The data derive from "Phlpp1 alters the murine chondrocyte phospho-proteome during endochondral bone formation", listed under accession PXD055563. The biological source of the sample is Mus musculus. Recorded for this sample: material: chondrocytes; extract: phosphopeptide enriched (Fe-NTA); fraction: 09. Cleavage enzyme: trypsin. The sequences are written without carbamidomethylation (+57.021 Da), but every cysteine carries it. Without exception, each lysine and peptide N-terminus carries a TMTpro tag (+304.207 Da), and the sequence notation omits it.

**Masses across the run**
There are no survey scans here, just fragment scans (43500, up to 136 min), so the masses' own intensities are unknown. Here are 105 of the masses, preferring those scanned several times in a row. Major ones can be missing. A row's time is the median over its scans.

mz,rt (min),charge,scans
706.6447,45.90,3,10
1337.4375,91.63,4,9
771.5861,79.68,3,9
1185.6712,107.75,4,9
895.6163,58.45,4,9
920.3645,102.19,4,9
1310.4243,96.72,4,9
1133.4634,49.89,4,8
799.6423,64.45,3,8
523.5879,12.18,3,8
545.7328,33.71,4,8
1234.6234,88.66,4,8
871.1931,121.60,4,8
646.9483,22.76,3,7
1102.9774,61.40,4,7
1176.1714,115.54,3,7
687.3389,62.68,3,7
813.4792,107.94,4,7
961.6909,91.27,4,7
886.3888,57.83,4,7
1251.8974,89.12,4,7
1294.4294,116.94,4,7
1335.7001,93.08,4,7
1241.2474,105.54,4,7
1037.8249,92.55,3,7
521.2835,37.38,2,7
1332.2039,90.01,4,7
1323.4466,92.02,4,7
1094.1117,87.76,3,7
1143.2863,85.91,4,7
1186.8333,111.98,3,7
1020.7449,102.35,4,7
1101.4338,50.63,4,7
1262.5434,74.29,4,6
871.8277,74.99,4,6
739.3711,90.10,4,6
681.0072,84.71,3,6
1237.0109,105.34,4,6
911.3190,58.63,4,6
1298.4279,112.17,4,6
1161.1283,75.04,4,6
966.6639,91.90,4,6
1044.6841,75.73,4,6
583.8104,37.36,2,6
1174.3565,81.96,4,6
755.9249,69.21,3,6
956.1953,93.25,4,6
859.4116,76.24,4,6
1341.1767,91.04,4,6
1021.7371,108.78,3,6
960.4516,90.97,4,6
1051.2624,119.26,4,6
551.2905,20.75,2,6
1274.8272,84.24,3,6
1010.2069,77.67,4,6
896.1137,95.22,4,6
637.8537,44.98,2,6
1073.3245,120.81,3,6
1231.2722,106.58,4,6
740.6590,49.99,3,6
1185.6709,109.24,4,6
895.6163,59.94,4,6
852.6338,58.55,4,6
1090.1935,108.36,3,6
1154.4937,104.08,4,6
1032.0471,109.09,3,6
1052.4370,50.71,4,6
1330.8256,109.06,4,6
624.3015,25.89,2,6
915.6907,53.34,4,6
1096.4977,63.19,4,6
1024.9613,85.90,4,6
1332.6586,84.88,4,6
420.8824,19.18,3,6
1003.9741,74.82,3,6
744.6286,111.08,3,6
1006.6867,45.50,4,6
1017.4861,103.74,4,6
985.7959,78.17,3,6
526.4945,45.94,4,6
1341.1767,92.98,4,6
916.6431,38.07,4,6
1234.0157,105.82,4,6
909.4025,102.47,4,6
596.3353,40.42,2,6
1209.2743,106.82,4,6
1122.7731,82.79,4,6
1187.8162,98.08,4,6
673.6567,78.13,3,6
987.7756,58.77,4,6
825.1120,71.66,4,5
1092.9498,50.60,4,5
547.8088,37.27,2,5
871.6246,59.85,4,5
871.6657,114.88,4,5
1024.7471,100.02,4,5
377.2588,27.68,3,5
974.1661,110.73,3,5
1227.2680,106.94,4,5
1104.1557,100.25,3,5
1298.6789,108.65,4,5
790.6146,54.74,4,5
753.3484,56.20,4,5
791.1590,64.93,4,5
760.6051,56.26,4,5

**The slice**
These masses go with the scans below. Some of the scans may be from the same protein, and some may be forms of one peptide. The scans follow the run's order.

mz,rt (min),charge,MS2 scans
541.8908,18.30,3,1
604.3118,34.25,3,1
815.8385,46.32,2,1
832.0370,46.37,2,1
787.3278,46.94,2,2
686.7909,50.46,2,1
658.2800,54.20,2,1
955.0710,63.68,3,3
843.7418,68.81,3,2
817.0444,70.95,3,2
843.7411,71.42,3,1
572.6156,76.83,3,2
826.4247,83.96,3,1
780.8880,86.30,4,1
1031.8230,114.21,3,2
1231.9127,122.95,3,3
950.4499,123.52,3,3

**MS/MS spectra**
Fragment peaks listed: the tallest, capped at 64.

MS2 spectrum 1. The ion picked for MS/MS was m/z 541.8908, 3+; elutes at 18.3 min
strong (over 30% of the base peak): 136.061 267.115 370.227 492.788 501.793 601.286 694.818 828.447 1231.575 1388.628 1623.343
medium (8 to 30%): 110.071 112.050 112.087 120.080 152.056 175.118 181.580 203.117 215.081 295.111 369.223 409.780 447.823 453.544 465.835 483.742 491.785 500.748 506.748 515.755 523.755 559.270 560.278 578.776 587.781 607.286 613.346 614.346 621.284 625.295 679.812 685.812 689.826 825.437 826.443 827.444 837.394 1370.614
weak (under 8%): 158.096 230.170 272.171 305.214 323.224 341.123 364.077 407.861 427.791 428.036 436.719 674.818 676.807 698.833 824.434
Ion assignments: nothing assigned
Rank 1: no peptide assigned

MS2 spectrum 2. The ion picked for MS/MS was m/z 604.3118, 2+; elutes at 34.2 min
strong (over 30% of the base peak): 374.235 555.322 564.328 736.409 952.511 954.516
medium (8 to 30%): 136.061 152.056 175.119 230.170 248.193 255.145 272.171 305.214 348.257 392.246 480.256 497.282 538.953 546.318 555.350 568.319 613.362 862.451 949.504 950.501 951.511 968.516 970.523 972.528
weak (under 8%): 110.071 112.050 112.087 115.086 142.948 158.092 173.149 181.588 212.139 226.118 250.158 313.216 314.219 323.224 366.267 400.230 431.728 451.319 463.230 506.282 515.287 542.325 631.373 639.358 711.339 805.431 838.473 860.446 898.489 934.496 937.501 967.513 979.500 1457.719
Ion assignments: 175.119: y1 +R | 272.171: y2 +P | 400.230: y3 +Q | 497.282: y4 +P | 568.319: y5 +A | 639.358: y6 +A | 736.409: y7 +P | 711.339: b4 | 158.092: y1-NH3 | 255.145: y2-NH3 | 480.256: y4-NH3 | 542.325: b3-H3PO4 | 613.362: b4-H3PO4 | 838.473: b6-H3PO4 | 555.322: parent-H3PO4++ | 112.087: imm R-NH3 | 305.214: cleaved tag
Rank 1: S(ph)PAAPQPR
Conf.: 99%
Source protein: Swi5-dependent recombination DNA repair protein 1 homolog (Sfr1, Q8BP27)

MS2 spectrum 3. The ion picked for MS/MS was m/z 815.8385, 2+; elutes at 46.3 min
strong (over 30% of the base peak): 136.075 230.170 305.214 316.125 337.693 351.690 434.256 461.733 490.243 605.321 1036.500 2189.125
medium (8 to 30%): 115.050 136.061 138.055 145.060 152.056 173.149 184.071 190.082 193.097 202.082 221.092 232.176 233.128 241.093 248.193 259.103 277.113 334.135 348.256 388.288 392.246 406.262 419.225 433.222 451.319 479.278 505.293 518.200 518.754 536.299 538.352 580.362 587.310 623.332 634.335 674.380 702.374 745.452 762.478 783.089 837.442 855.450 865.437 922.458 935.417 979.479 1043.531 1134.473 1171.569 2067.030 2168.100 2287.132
Ion assignments: 190.082: y3 +GGG | 277.113: y4 +S | 334.135: y5 +G | 392.246: b1 +S | 479.278: b2 +S | 536.299: b3 +G | 1134.473: b9 | 115.050: y2-H2O | 259.103: y4-H2O | 316.125: y5-H2O | 605.321: b4-H3PO4 | 702.374: b5-H3PO4 | 865.437: b6-H3PO4 | 922.458: b7-H3PO4 | 979.479: b8-H3PO4 | 1036.500: b9-H3PO4 | 184.071: int GSG-H2O | 202.082: int GSG | 136.075: imm Y | 305.214: cleaved tag
Rank 1: SSGS(ph)PYGGGYGSGGG
Conf.: 99%
Source protein: Heterogeneous nuclear ribonucleoprotein A3 (Hnrnpa3, Q8BG05)

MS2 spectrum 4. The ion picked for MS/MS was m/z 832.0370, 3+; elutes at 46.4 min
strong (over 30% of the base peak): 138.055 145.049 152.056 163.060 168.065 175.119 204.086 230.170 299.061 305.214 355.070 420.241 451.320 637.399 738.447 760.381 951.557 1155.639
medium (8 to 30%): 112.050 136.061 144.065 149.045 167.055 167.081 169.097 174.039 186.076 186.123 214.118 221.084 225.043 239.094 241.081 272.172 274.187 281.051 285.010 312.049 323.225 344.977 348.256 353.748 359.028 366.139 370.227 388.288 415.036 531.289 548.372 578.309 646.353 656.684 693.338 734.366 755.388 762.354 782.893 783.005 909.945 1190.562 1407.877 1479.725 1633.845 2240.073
Ion assignments: nothing assigned
Rank 1: unidentified

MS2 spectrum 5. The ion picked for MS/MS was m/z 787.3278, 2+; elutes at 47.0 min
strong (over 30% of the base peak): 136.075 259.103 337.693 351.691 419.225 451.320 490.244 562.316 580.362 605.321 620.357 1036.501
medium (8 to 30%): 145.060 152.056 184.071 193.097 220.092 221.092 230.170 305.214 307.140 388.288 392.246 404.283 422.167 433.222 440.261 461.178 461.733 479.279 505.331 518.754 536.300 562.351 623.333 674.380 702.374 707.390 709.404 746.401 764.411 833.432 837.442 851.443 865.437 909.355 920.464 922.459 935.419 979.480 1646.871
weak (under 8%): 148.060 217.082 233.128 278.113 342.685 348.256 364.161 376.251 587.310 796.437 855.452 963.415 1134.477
Relative to scan 3, the neutral mass is about 57.02 Da lighter. Shared peaks include that scan's b1, b2, b3 and b9. Moved by the same mass: scan 3's y4 to 220.092 (y3 here).
Ion assignments: 220.092: y3 +SGG | 392.246: b1 +S | 479.279: b2 +S | 536.300: b3 +G | 963.415: b6 +S(ph)PY | 1134.477: b9 +GGG | 259.103: y4-H2O | 422.167: y5-H2O | 605.321: b4-H3PO4 | 702.374: b5-H3PO4 | 865.437: b6-H3PO4 | 922.459: b7-H3PO4 | 979.480: b8-H3PO4 | 1036.501: b9-H3PO4 | 935.419: a6 | 278.113: int YGG | 136.075: imm Y | 305.214: cleaved tag
Rank 1: SSGS(ph)PYGGGYGSGG
Conf.: 99%
Source protein: Heterogeneous nuclear ribonucleoprotein A3 (Hnrnpa3, Q8BG05)

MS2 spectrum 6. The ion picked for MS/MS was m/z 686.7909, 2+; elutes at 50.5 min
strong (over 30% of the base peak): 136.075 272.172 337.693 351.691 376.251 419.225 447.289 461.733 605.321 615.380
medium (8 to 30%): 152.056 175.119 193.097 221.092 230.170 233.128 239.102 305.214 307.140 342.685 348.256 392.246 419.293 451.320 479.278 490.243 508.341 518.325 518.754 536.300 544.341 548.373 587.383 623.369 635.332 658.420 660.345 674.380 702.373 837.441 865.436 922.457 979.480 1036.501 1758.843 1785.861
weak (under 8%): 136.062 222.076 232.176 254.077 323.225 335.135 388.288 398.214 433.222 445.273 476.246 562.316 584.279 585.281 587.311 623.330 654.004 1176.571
Against scan 5, the neutral mass is about 201.07 Da lighter. The peaks in common include scan 5's b1, b2 and b3.
Ion assignments: 239.102: y2 +YG | 392.246: b1 +S | 479.278: b2 +S | 536.300: b3 +G | 221.092: y2-H2O | 335.135: y4-H2O | 605.321: b4-H3PO4 | 702.373: b5-H3PO4 | 865.436: b6-H3PO4 | 922.457: b7-H3PO4 | 979.480: b8-H3PO4 | 1036.501: b9-H3PO4 | 136.075: imm Y | 305.214: cleaved tag
Rank 1: SSGS(ph)PYGGGYG
Conf.: 99%
Source protein: Heterogeneous nuclear ribonucleoprotein A3 (Hnrnpa3, Q8BG05)

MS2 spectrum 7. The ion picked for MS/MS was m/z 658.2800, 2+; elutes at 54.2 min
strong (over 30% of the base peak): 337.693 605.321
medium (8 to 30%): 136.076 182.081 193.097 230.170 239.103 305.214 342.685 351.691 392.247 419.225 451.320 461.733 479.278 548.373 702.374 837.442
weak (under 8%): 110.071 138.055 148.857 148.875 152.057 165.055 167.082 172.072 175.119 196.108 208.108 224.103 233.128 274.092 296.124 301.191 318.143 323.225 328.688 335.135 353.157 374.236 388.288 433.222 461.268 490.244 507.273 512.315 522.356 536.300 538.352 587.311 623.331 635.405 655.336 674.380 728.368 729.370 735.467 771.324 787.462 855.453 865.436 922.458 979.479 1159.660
Compared with scan 6, this peptide measures about 57.02 Da lighter. Shared peaks include scan 6's b1, b2 and b3. Shifted by that mass: that scan's y2 to 182.081 (y1 here).
Ion assignments: 182.081: y1 +Y | 239.103: y2 +G | 296.124: y3 +G | 392.247: b1 +S | 479.278: b2 +S | 536.300: b3 +G | 335.135: y4-H2O | 461.268: b2-H2O | 605.321: b4-H3PO4 | 702.374: b5-H3PO4 | 865.436: b6-H3PO4 | 922.458: b7-H3PO4 | 979.479: b8-H3PO4 | 172.072: int GGG | 318.143: int PYG | 136.076: imm Y | 305.214: cleaved tag
Rank 1: SSGS(ph)PYGGGY
Conf.: 99%
Source protein: Heterogeneous nuclear ribonucleoprotein A3 (Hnrnpa3, Q8BG05)

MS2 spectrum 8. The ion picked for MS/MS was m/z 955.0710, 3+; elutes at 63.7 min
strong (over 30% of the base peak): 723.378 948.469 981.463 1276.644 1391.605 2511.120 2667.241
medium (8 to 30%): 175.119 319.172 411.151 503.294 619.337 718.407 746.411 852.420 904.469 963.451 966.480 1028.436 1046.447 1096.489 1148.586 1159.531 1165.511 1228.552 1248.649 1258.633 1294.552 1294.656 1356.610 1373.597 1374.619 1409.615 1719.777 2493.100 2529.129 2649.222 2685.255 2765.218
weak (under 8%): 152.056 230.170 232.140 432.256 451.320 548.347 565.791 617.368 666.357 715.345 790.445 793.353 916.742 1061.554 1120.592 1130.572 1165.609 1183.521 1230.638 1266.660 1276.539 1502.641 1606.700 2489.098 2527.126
Ion assignments: 175.119: y1 +R | 232.140: y2 +G | 319.172: y3 +S | 432.256: y4 +L | 503.294: y5 +A | 666.357: y6 +Y | 723.378: y7 +G | 852.420: y8 +E | 981.463: y9 +E | 1096.489: y10 +D | 548.347: b2 +SR | 715.345: b3 +S(ph) | 1046.447: b6 +ESD | 1159.531: b7 +L | 1374.619: b9 +SQ | 963.451: y9-H2O | 1165.511: y11-H3PO4 | 1294.552: y12-H3PO4 | 1391.605: y13-H3PO4 | 1606.700: y15-H3PO4 | 1719.777: y16-H3PO4 | 617.368: b3-H3PO4 | 746.411: b4-H3PO4 | 948.469: b6-H3PO4 | 1028.436: b6-H2O | 1061.554: b7-H3PO4 | 1148.586: b8-H3PO4 | 1228.552: b8-H2O | 1276.644: b9-H3PO4 | 1356.610: b9-H2O
Rank 1: SRS(ph)ESDLSQPES(ph)DEEGYALSGR
Conf.: 95%
Source protein: HECT-type E3 ubiquitin transferase (Herc1, E9PZP8)

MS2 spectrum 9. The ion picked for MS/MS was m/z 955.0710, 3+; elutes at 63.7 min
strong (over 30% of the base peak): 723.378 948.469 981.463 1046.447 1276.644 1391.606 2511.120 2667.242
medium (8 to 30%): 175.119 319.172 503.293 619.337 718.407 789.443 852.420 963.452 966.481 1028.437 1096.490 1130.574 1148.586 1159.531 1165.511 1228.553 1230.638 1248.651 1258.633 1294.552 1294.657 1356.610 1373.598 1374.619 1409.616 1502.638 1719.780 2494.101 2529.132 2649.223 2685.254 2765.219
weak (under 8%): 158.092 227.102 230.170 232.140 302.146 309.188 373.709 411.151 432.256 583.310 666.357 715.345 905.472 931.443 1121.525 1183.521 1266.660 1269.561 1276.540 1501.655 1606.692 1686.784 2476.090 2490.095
The same precursor as scan 8 and at about the same time. Recurring here: scan 8's y3, y4, y5, y6, y7, y8, y9 and y10.
Ion assignments: 175.119: y1 +R | 232.140: y2 +G | 319.172: y3 +S | 432.256: y4 +L | 503.293: y5 +A | 666.357: y6 +Y | 723.378: y7 +G | 852.420: y8 +E | 981.463: y9 +E | 1096.490: y10 +D | 715.345: b3 +SRS(ph) | 1046.447: b6 +ESD | 1159.531: b7 +L | 1374.619: b9 +SQ | 158.092: y1-NH3 | 302.146: y3-NH3 | 963.452: y9-H2O | 1165.511: y11-H3PO4 | 1294.552: y12-H3PO4 | 1391.606: y13-H3PO4 | 1606.692: y15-H3PO4 | 1719.780: y16-H3PO4 | 309.188: b3-H3PO4++ | 373.709: b4-H3PO4++ | 948.469: b6-H3PO4 | 1028.437: b6-H2O | 1148.586: b8-H3PO4 | 1228.553: b8-H2O | 1276.644: b9-H3PO4 | 1356.610: b9-H2O | 227.102: int PE
Rank 1: SRS(ph)ESDLSQPES(ph)DEEGYALSGR
Conf.: 70%
Lower-ranked matches: S(ph)RSESDLSQPES(ph)DEEGYALSGR [25%]
Source protein: HECT-type E3 ubiquitin transferase (Herc1, E9PZP8)

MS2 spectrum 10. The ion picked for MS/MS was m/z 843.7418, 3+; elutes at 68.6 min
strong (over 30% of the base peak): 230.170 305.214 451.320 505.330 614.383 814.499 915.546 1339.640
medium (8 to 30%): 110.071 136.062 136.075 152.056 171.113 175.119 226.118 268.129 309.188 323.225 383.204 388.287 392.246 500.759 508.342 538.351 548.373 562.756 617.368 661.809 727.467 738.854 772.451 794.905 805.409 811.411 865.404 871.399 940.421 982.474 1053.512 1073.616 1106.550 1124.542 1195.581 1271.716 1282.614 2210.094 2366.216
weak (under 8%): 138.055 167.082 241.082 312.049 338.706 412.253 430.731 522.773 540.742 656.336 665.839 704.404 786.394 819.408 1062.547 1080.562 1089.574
Ion assignments: 451.320: y1 +K | 614.383: y2 +Y | 727.467: y3 +L | 814.499: y4 +S | 915.546: y5 +T | 1073.616: y7 +SA | 1271.716: y9 +PT | 617.368: b3-H3PO4 | 309.188: b3-H3PO4++ | 704.404: b4-H3PO4 | 871.399: b5-H3PO4 | 136.075: imm Y | 305.214: cleaved tag
Rank 1: RSS(ph)SS(ph)STTPTSATSLYK
Conf.: 25%
Lower-ranked matches: RS(ph)SSS(ph)STTPTSATSLYK [15%]; RSS(ph)SSSTT(ph)PTSATSLYK [15%]; RS(ph)SSSSTT(ph)PTSATSLYK [10%]; another sequence or form [35%]
Source protein: Cingulin-like protein 1 (Cgnl1, Q6AW69), if the peptide is right

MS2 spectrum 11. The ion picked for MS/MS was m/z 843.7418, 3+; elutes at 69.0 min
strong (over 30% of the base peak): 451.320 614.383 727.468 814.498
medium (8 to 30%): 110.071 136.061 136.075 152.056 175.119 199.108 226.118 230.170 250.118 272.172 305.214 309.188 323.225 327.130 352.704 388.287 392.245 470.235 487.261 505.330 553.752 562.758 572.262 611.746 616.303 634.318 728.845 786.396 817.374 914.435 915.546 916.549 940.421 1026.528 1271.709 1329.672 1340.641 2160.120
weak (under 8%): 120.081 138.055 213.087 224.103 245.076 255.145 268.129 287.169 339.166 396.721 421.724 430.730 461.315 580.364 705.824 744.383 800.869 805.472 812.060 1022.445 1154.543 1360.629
Ion assignments: 451.320: y1 +K | 614.383: y2 +Y | 727.468: y3 +L | 814.498: y4 +S | 915.546: y5 +T | 1271.709: y9 | 461.315: b1 +R | 309.188: b3-H3PO4++ | 352.704: b4-H3PO4++ | 136.075: imm Y | 305.214: cleaved tag | 916.549: y5 M+1
Rank 1: RSS(ph)SSSTT(ph)PTSATSLYK
Conf.: 20%
Lower-ranked matches: RS(ph)SSSSTT(ph)PTSATSLYK [20%]; RSS(ph)SSS(ph)TTPTSATSLYK [10%]; RS(ph)SSSS(ph)TTPTSATSLYK [10%]; another sequence or form [40%]
Source protein: Cingulin-like protein 1 (Cgnl1, Q6AW69), if the peptide is right

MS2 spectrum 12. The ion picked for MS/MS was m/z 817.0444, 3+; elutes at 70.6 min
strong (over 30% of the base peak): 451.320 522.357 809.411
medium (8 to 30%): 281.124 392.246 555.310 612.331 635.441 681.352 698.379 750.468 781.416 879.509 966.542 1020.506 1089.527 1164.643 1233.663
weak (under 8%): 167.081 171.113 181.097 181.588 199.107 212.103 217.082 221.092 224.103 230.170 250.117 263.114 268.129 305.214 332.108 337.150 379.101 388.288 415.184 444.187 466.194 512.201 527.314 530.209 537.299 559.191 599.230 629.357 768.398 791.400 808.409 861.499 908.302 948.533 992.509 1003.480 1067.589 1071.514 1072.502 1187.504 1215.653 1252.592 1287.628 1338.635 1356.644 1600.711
Ion assignments: 451.320: y1 +K | 522.357: y2 +A | 635.441: y3 +L | 750.468: y4 +D | 879.509: y5 +E | 966.542: y6 +S | 1067.589: y7 +T | 1164.643: y8 +P | 392.246: b1 +S | 555.310: b2 +Y | 612.331: b3 +G | 861.499: y5-H2O | 948.533: y6-H2O | 1233.663: y9-H3PO4 | 537.299: b2-H2O | 681.352: b4-H3PO4 | 809.411: b5-H3PO4 | 1020.506: b7-H3PO4 | 1187.504: b8-H3PO4 | 527.314: a2 | 171.113: int PT-CO | 181.097: int PT-H2O | 199.107: int PT | 212.103: int PN | 217.082: int SE | 221.092: int YG | 332.108: int SED | 379.101: int PNS(ph) | 415.184: int PTSE | 530.209: int PTSED | 305.214: cleaved tag
Rank 1: SYGS(ph)QPNS(ph)PTSEDLAK
Conf.: 99%
Source protein: Cingulin-like protein 1 (Cgnl1, Q6AW69)

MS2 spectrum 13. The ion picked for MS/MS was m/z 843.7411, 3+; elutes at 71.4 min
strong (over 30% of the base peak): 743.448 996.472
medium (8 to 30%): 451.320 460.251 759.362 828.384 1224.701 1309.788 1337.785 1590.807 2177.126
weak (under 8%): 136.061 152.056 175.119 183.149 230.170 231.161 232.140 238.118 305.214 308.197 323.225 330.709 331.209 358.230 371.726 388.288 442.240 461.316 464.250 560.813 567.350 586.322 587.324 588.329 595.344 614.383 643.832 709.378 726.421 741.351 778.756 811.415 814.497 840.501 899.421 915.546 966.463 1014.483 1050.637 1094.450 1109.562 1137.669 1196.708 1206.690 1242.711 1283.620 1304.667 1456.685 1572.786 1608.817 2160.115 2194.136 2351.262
Ion assignments: 175.119: y1 +R | 232.140: y2 +G | 331.209: y3 +V | 460.251: y4 +E | 759.362: y7 +PSD | 1094.450: y10 +PAS(ph) | 461.316: b1 +R | 231.161: b1++ | 330.709: b3++ +AQ | 442.240: y4-H2O | 741.351: y7-H2O | 828.384: y8-H3PO4 | 899.421: y9-H3PO4 | 996.472: y10-H3PO4 | 1109.562: y11-H3PO4 | 1283.620: y13-H3PO4 | 1590.807: y16-H3PO4 | 743.448: b4-H3PO4 | 840.501: b5-H3PO4 | 1050.637: b7-H3PO4 | 1137.669: b8-H3PO4 | 1224.701: b9-H3PO4 | 1304.667: b9-H2O | 1337.785: b10-H3PO4 | 709.378: b10-H2O++ | 308.197: int PPI | 595.344: int PPISSL | 305.214: cleaved tag
Rank 1: RAQT(ph)PPISSLPAS(ph)PSDEVGR
Conf.: 99%
Source protein: HECT-type E3 ubiquitin transferase (Herc1, E9PZP8)

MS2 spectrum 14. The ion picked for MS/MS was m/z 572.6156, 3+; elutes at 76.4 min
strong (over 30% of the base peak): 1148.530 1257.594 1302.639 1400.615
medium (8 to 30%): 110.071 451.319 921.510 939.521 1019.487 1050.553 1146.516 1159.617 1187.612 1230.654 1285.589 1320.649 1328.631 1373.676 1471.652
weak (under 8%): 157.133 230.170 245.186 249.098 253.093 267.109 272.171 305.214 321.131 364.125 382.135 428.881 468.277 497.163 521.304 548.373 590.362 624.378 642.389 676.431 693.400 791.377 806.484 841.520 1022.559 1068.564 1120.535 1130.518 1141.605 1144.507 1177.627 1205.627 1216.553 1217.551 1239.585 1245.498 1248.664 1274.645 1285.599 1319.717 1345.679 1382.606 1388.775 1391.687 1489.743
Ion assignments: 245.186: y2 +II | 468.277: b1 +Y | 624.378: b2 +R | 791.377: b3 +S(ph) | 1019.487: b5 +ID | 1148.530: b6 +E | 1285.589: b7 +H | 1400.615: b8 +D | 1471.652: b9 +A | 693.400: b3-H3PO4 | 806.484: b4-H3PO4 | 921.510: b5-H3PO4 | 1050.553: b6-H3PO4 | 1130.518: b6-H2O | 1187.612: b7-H3PO4 | 1302.639: b8-H3PO4 | 1382.606: b8-H2O | 1373.676: b9-H3PO4 | 1120.535: a6 | 1257.594: a7 | 249.098: int EH-H2O | 253.093: int HD | 267.109: int EH | 364.125: int DEH-H2O | 382.135: int DEH | 497.163: int DEHD | 110.071: imm H | 305.214: cleaved tag
Rank 1: YRS(ph)IDEHDAII
Conf.: 99%
Source protein: Porimin (Tmem123, Q91Z22)

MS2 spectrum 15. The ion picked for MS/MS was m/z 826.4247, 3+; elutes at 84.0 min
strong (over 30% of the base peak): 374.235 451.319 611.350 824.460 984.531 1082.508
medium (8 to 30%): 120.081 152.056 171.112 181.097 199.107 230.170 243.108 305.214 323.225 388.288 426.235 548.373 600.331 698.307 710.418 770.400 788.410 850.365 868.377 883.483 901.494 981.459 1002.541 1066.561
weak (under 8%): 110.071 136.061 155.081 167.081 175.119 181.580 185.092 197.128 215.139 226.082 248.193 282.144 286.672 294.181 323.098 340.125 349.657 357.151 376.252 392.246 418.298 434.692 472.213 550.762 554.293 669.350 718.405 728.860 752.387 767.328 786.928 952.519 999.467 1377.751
Ion assignments: 451.319: y1 +K | 611.350: y2 +C | 710.418: y3 +V | 824.460: y4 +N | 952.519: y5 +Q | 1066.561: y6 +N | 1377.751: y9 +PTL | 472.213: b1 +S(ph) | 698.307: b3 +PE | 999.467: b6 +STL | 600.331: b3-H3PO4 | 767.328: b4-H2O | 788.410: b5-H3PO4 | 868.377: b5-H2O | 901.494: b6-H3PO4 | 981.459: b6-H2O | 1002.541: b7-H3PO4 | 1082.508: b7-H2O | 171.112: int TP-CO | 181.097: int TP-H2O | 197.128: int TL-H2O | 199.107: int TP | 215.139: int TL | 243.108: int NQ | 357.151: int NQN | 426.235: int PTLN | 554.293: int PTLNQ | 305.214: cleaved tag
Rank 1: S(ph)PESTLTPTLNQNVCK
Conf.: 99%
Source protein: Ras association domain-containing protein 5 (Rassf5, Q5EBH1)

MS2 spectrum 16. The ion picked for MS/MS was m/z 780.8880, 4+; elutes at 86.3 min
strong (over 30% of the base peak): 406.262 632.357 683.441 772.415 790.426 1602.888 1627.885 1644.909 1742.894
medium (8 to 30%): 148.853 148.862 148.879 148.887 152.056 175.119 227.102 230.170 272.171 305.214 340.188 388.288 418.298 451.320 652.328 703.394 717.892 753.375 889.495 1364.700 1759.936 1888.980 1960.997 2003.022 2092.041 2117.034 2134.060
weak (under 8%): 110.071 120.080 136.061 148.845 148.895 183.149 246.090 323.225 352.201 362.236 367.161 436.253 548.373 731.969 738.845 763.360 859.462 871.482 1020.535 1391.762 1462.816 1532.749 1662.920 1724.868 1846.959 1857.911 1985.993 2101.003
Ion assignments: 175.119: y1 +R | 272.171: y2 +P | 1532.749: y12 | 1742.894: y14 +PI | 1857.911: y15 +D | 2101.003: y17 +NE | 406.262: b1 +T | 632.357: b3 +PE | 703.394: b4 +A | 790.426: b5 +S | 889.495: b6 +V | 1020.535: b7 +M | 717.892: y12-H3PO4++ | 1644.909: y14-H3PO4 | 1724.868: y14-H2O | 1759.936: y15-H3PO4 | 1888.980: y16-H3PO4 | 2003.022: y17-H3PO4 | 2134.060: y18-H3PO4 | 772.415: b5-H2O | 871.482: b6-H2O | 227.102: int PE | 246.090: int MN | 305.214: cleaved tag
Rank 1: TPEASVMNEDPISNLCRPPLRS(ph)PR
Conf.: 85%
Lower-ranked matches: TPEASVMNEDPIS(ph)NLCRPPLRSPR [10%]
Source protein: Torsin-1A-interacting protein 1 (Tor1aip1, Q921T2)

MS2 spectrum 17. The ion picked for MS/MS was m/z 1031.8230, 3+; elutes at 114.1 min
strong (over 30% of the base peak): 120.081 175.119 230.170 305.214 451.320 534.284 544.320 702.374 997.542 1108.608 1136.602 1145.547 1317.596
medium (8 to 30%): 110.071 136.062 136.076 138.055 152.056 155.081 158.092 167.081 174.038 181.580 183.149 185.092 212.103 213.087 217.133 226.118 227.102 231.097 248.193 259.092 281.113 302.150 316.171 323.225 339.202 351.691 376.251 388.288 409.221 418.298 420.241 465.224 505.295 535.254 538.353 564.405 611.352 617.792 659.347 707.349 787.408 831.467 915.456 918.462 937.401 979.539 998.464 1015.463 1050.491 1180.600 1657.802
Ion assignments: 175.119: y1 +R | 409.221: y3 +FS | 915.456: y7 | 1145.547: y9 +TE | 1317.596: y11 +GN(deam) | 465.224: b5++ | 617.792: b8++ +SAF | 158.092: y1-NH3 | 831.467: b5-H3PO4 | 998.464: b6-H2O | 535.254: b7-H2O++ | 1136.602: b8-H3PO4 | 302.150: int PFG | 120.081: imm F | 136.076: imm Y | 305.214: cleaved tag
Rank 1: S(ph)RSVDSAFPFGLQGN(deam)TEYLTEFSR
Conf.: 65%
Lower-ranked matches: another sequence or form [35%]
Source protein: Cingulin-like protein 1 (Cgnl1, Q6AW69), if the peptide is right

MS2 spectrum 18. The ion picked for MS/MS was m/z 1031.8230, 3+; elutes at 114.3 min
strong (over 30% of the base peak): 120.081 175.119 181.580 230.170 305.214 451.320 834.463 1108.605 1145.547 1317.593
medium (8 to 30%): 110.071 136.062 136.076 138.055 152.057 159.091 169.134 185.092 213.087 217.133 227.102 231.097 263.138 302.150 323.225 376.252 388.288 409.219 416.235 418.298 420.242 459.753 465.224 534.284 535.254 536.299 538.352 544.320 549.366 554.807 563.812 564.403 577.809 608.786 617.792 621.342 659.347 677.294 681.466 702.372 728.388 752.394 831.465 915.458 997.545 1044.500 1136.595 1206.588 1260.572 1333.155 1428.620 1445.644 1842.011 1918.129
Ion assignments: 175.119: y1 +R | 409.219: y3 +FS | 752.394: y6 +LTE | 915.458: y7 +Y | 1044.500: y8 +E | 1145.547: y9 +T | 1260.572: y10 +N(deam) | 1317.593: y11 +G | 1445.644: y12 +Q | 465.224: b5++ | 617.792: b8++ +SAF | 1428.620: y12-NH3 | 831.465: b5-H3PO4 | 416.235: b5-H3PO4++ | 459.753: b6-H3PO4++ | 535.254: b7-H2O++ | 1136.595: b8-H3PO4 | 608.786: b8-H2O++ | 302.150: int PFG | 120.081: imm F | 136.076: imm Y | 305.214: cleaved tag
Rank 1: S(ph)RSVDSAFPFGLQGN(deam)TEYLTEFSR
Conf.: 90%
Source protein: Cingulin-like protein 1 (Cgnl1, Q6AW69)

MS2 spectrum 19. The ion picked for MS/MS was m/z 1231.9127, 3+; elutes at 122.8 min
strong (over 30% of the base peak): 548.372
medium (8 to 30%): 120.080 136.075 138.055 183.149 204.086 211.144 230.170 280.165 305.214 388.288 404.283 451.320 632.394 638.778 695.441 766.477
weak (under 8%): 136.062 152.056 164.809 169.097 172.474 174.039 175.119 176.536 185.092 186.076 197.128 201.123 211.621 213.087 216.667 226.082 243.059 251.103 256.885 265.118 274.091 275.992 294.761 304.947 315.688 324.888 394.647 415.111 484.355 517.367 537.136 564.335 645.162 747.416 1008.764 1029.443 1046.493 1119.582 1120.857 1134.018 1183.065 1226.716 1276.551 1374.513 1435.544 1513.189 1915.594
Ion assignments: 451.320: y1 +K | 548.372: y2 +P | 695.441: y3 +F | 766.477: y4 +A | 1226.716: y8 | 404.283: b1 +V | 517.367: b2 +L | 632.394: b3 +D | 747.416: b4 +D | 1029.443: b6 +S(ph)D | 1046.493: b7-H3PO4 | 1276.551: b9-H3PO4 | 169.097: int AP | 183.149: int PL-CO | 201.123: int LS | 211.144: int PL | 251.103: int SY | 120.080: imm F | 136.075: imm Y | 305.214: cleaved tag
Rank 1: VLDDS(ph)DDDDLSSDAGSLYEAPLSYAFPK
Conf.: 90%
Source protein: Cingulin-like protein 1 (Cgnl1, Q6AW69)

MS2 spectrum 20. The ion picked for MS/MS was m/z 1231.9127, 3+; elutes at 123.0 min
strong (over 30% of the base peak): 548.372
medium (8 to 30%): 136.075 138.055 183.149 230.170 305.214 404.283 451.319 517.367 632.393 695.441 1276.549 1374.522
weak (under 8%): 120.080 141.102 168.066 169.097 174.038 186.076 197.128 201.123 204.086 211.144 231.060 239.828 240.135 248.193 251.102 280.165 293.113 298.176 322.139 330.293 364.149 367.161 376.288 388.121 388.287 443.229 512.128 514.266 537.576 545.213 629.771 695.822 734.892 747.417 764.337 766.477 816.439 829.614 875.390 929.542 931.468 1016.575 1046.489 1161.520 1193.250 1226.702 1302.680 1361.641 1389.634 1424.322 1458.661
The same precursor as scan 19 and at about the same time. Recurring here: scan 19's b2, b3, b4, y1, y2, y3, y4 and y8.
Ion assignments: 451.319: y1 +K | 548.372: y2 +P | 695.441: y3 +F | 766.477: y4 +A | 929.542: y5 +Y | 1016.575: y6 +S | 1226.702: y8 +PL | 404.283: b1 +V | 517.367: b2 +L | 632.393: b3 +D | 747.417: b4 +D | 1374.522: b9 | 816.439: b5-H3PO4 | 931.468: b6-H3PO4 | 1046.489: b7-H3PO4 | 1161.520: b8-H3PO4 | 1276.549: b9-H3PO4 | 1389.634: b10-H3PO4 | 376.288: a1 | 141.102: int AP-CO | 169.097: int AP | 183.149: int PL-CO | 201.123: int LS | 211.144: int PL | 231.060: int DD | 251.102: int SY | 280.165: int PLS-H2O | 293.113: int YE | 298.176: int PLS | 322.139: int SYA | 364.149: int YEA | 120.080: imm F | 136.075: imm Y | 305.214: cleaved tag
Rank 1: VLDDS(ph)DDDDLSSDAGSLYEAPLSYAFPK
Conf.: 99%
Source protein: Cingulin-like protein 1 (Cgnl1, Q6AW69)

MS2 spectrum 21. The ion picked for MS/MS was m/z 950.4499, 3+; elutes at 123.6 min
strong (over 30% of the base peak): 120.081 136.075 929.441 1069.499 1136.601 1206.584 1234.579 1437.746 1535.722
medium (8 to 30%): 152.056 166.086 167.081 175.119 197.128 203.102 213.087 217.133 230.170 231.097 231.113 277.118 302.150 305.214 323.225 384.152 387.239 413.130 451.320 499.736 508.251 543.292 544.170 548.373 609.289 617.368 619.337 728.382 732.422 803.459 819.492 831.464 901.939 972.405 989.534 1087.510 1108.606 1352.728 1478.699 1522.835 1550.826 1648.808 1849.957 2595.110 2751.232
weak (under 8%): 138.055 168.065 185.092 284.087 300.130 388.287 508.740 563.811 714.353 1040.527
Ion assignments: 166.086: y1 +F | 929.441: b5 | 508.740: b6++ +S | 1087.510: b7 +A | 1234.579: b8 +F | 1478.699: b10 +PF | 1535.722: b11 +G | 1648.808: b12 +L | 277.118: y2-H2O | 617.368: b3-H3PO4 | 831.464: b5-H3PO4 | 499.736: b6-H2O++ | 989.534: b7-H3PO4 | 1069.499: b7-H2O | 1136.601: b8-H3PO4 | 1437.746: b11-H3PO4 | 1550.826: b12-H3PO4 | 1849.957: b15-H3PO4 | 1040.527: b17-H3PO4++ | 1206.584: a8 | 203.102: int TE-CO | 213.087: int TE-H2O | 231.097: int TE | 300.130: int QGN | 302.150: int PFG | 543.292: int PFGLQ | 120.081: imm F | 136.075: imm Y | 305.214: cleaved tag
Rank 1: SRS(ph)VDSAFPFGLQGNTEYLTEF
Conf.: 95%
Source protein: Cingulin-like protein 1 (Cgnl1, Q6AW69)

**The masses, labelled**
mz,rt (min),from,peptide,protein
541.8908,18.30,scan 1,unknown,-
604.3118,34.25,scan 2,S(ph)PAAPQPR,Sfr1
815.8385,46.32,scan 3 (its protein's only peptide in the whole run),SSGS(ph)PYGGGYGSGGG,Hnrnpa3 (rests on one peptide)
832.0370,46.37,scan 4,unknown,-
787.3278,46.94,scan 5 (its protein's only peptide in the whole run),SSGS(ph)PYGGGYGSGG,Hnrnpa3 (rests on one peptide)
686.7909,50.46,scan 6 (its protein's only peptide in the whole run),SSGS(ph)PYGGGYG,Hnrnpa3 (rests on one peptide)
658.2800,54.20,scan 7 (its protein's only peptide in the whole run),SSGS(ph)PYGGGY,Hnrnpa3 (rests on one peptide)
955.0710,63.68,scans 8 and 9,SRS(ph)ESDLSQPES(ph)DEEGYALSGR,Herc1
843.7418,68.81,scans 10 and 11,RSS(ph)SS(ph)STTPTSATSLYK (only a guess),"Cgnl1, if the peptide is right"
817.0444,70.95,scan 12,SYGS(ph)QPNS(ph)PTSEDLAK,Cgnl1
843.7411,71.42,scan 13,RAQT(ph)PPISSLPAS(ph)PSDEVGR,Herc1
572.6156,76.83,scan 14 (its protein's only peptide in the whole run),YRS(ph)IDEHDAII,Tmem123 (rests on one peptide)
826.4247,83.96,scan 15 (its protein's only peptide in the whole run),S(ph)PESTLTPTLNQNVCK,Rassf5 (rests on one peptide)
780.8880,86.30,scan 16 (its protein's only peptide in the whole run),TPEASVMNEDPISNLCRPPLRS(ph)PR (site uncertain),Tor1aip1 (rests on one peptide)
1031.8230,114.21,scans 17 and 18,S(ph)RSVDSAFPFGLQGN(deam)TEYLTEFSR,Cgnl1
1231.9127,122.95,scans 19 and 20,VLDDS(ph)DDDDLSSDAGSLYEAPLSYAFPK,Cgnl1
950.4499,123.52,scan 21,SRS(ph)VDSAFPFGLQGNTEYLTEF,Cgnl1

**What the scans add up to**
- Scans 3, 5, 6 and 7: 4 peptides of Heterogeneous nuclear ribonucleoprotein A3 (Hnrnpa3, Q8BG05). These scans cover residues 356-370 of its 379 residues.
- Scans 8, 9 and 13: 2 peptides of HECT-type E3 ubiquitin transferase (Herc1, E9PZP8). These scans cover residues 1510-1531 and 2696-2715 of its 4859 residues.
- Scans 12, 18, 19, 20 and 21: 4 peptides of Cingulin-like protein 1 (Cgnl1, Q6AW69). These scans cover residues 196-211, 387-410 and 1262-1289 of its 1297 residues. Scans 10, 11 and 17 may belong here too.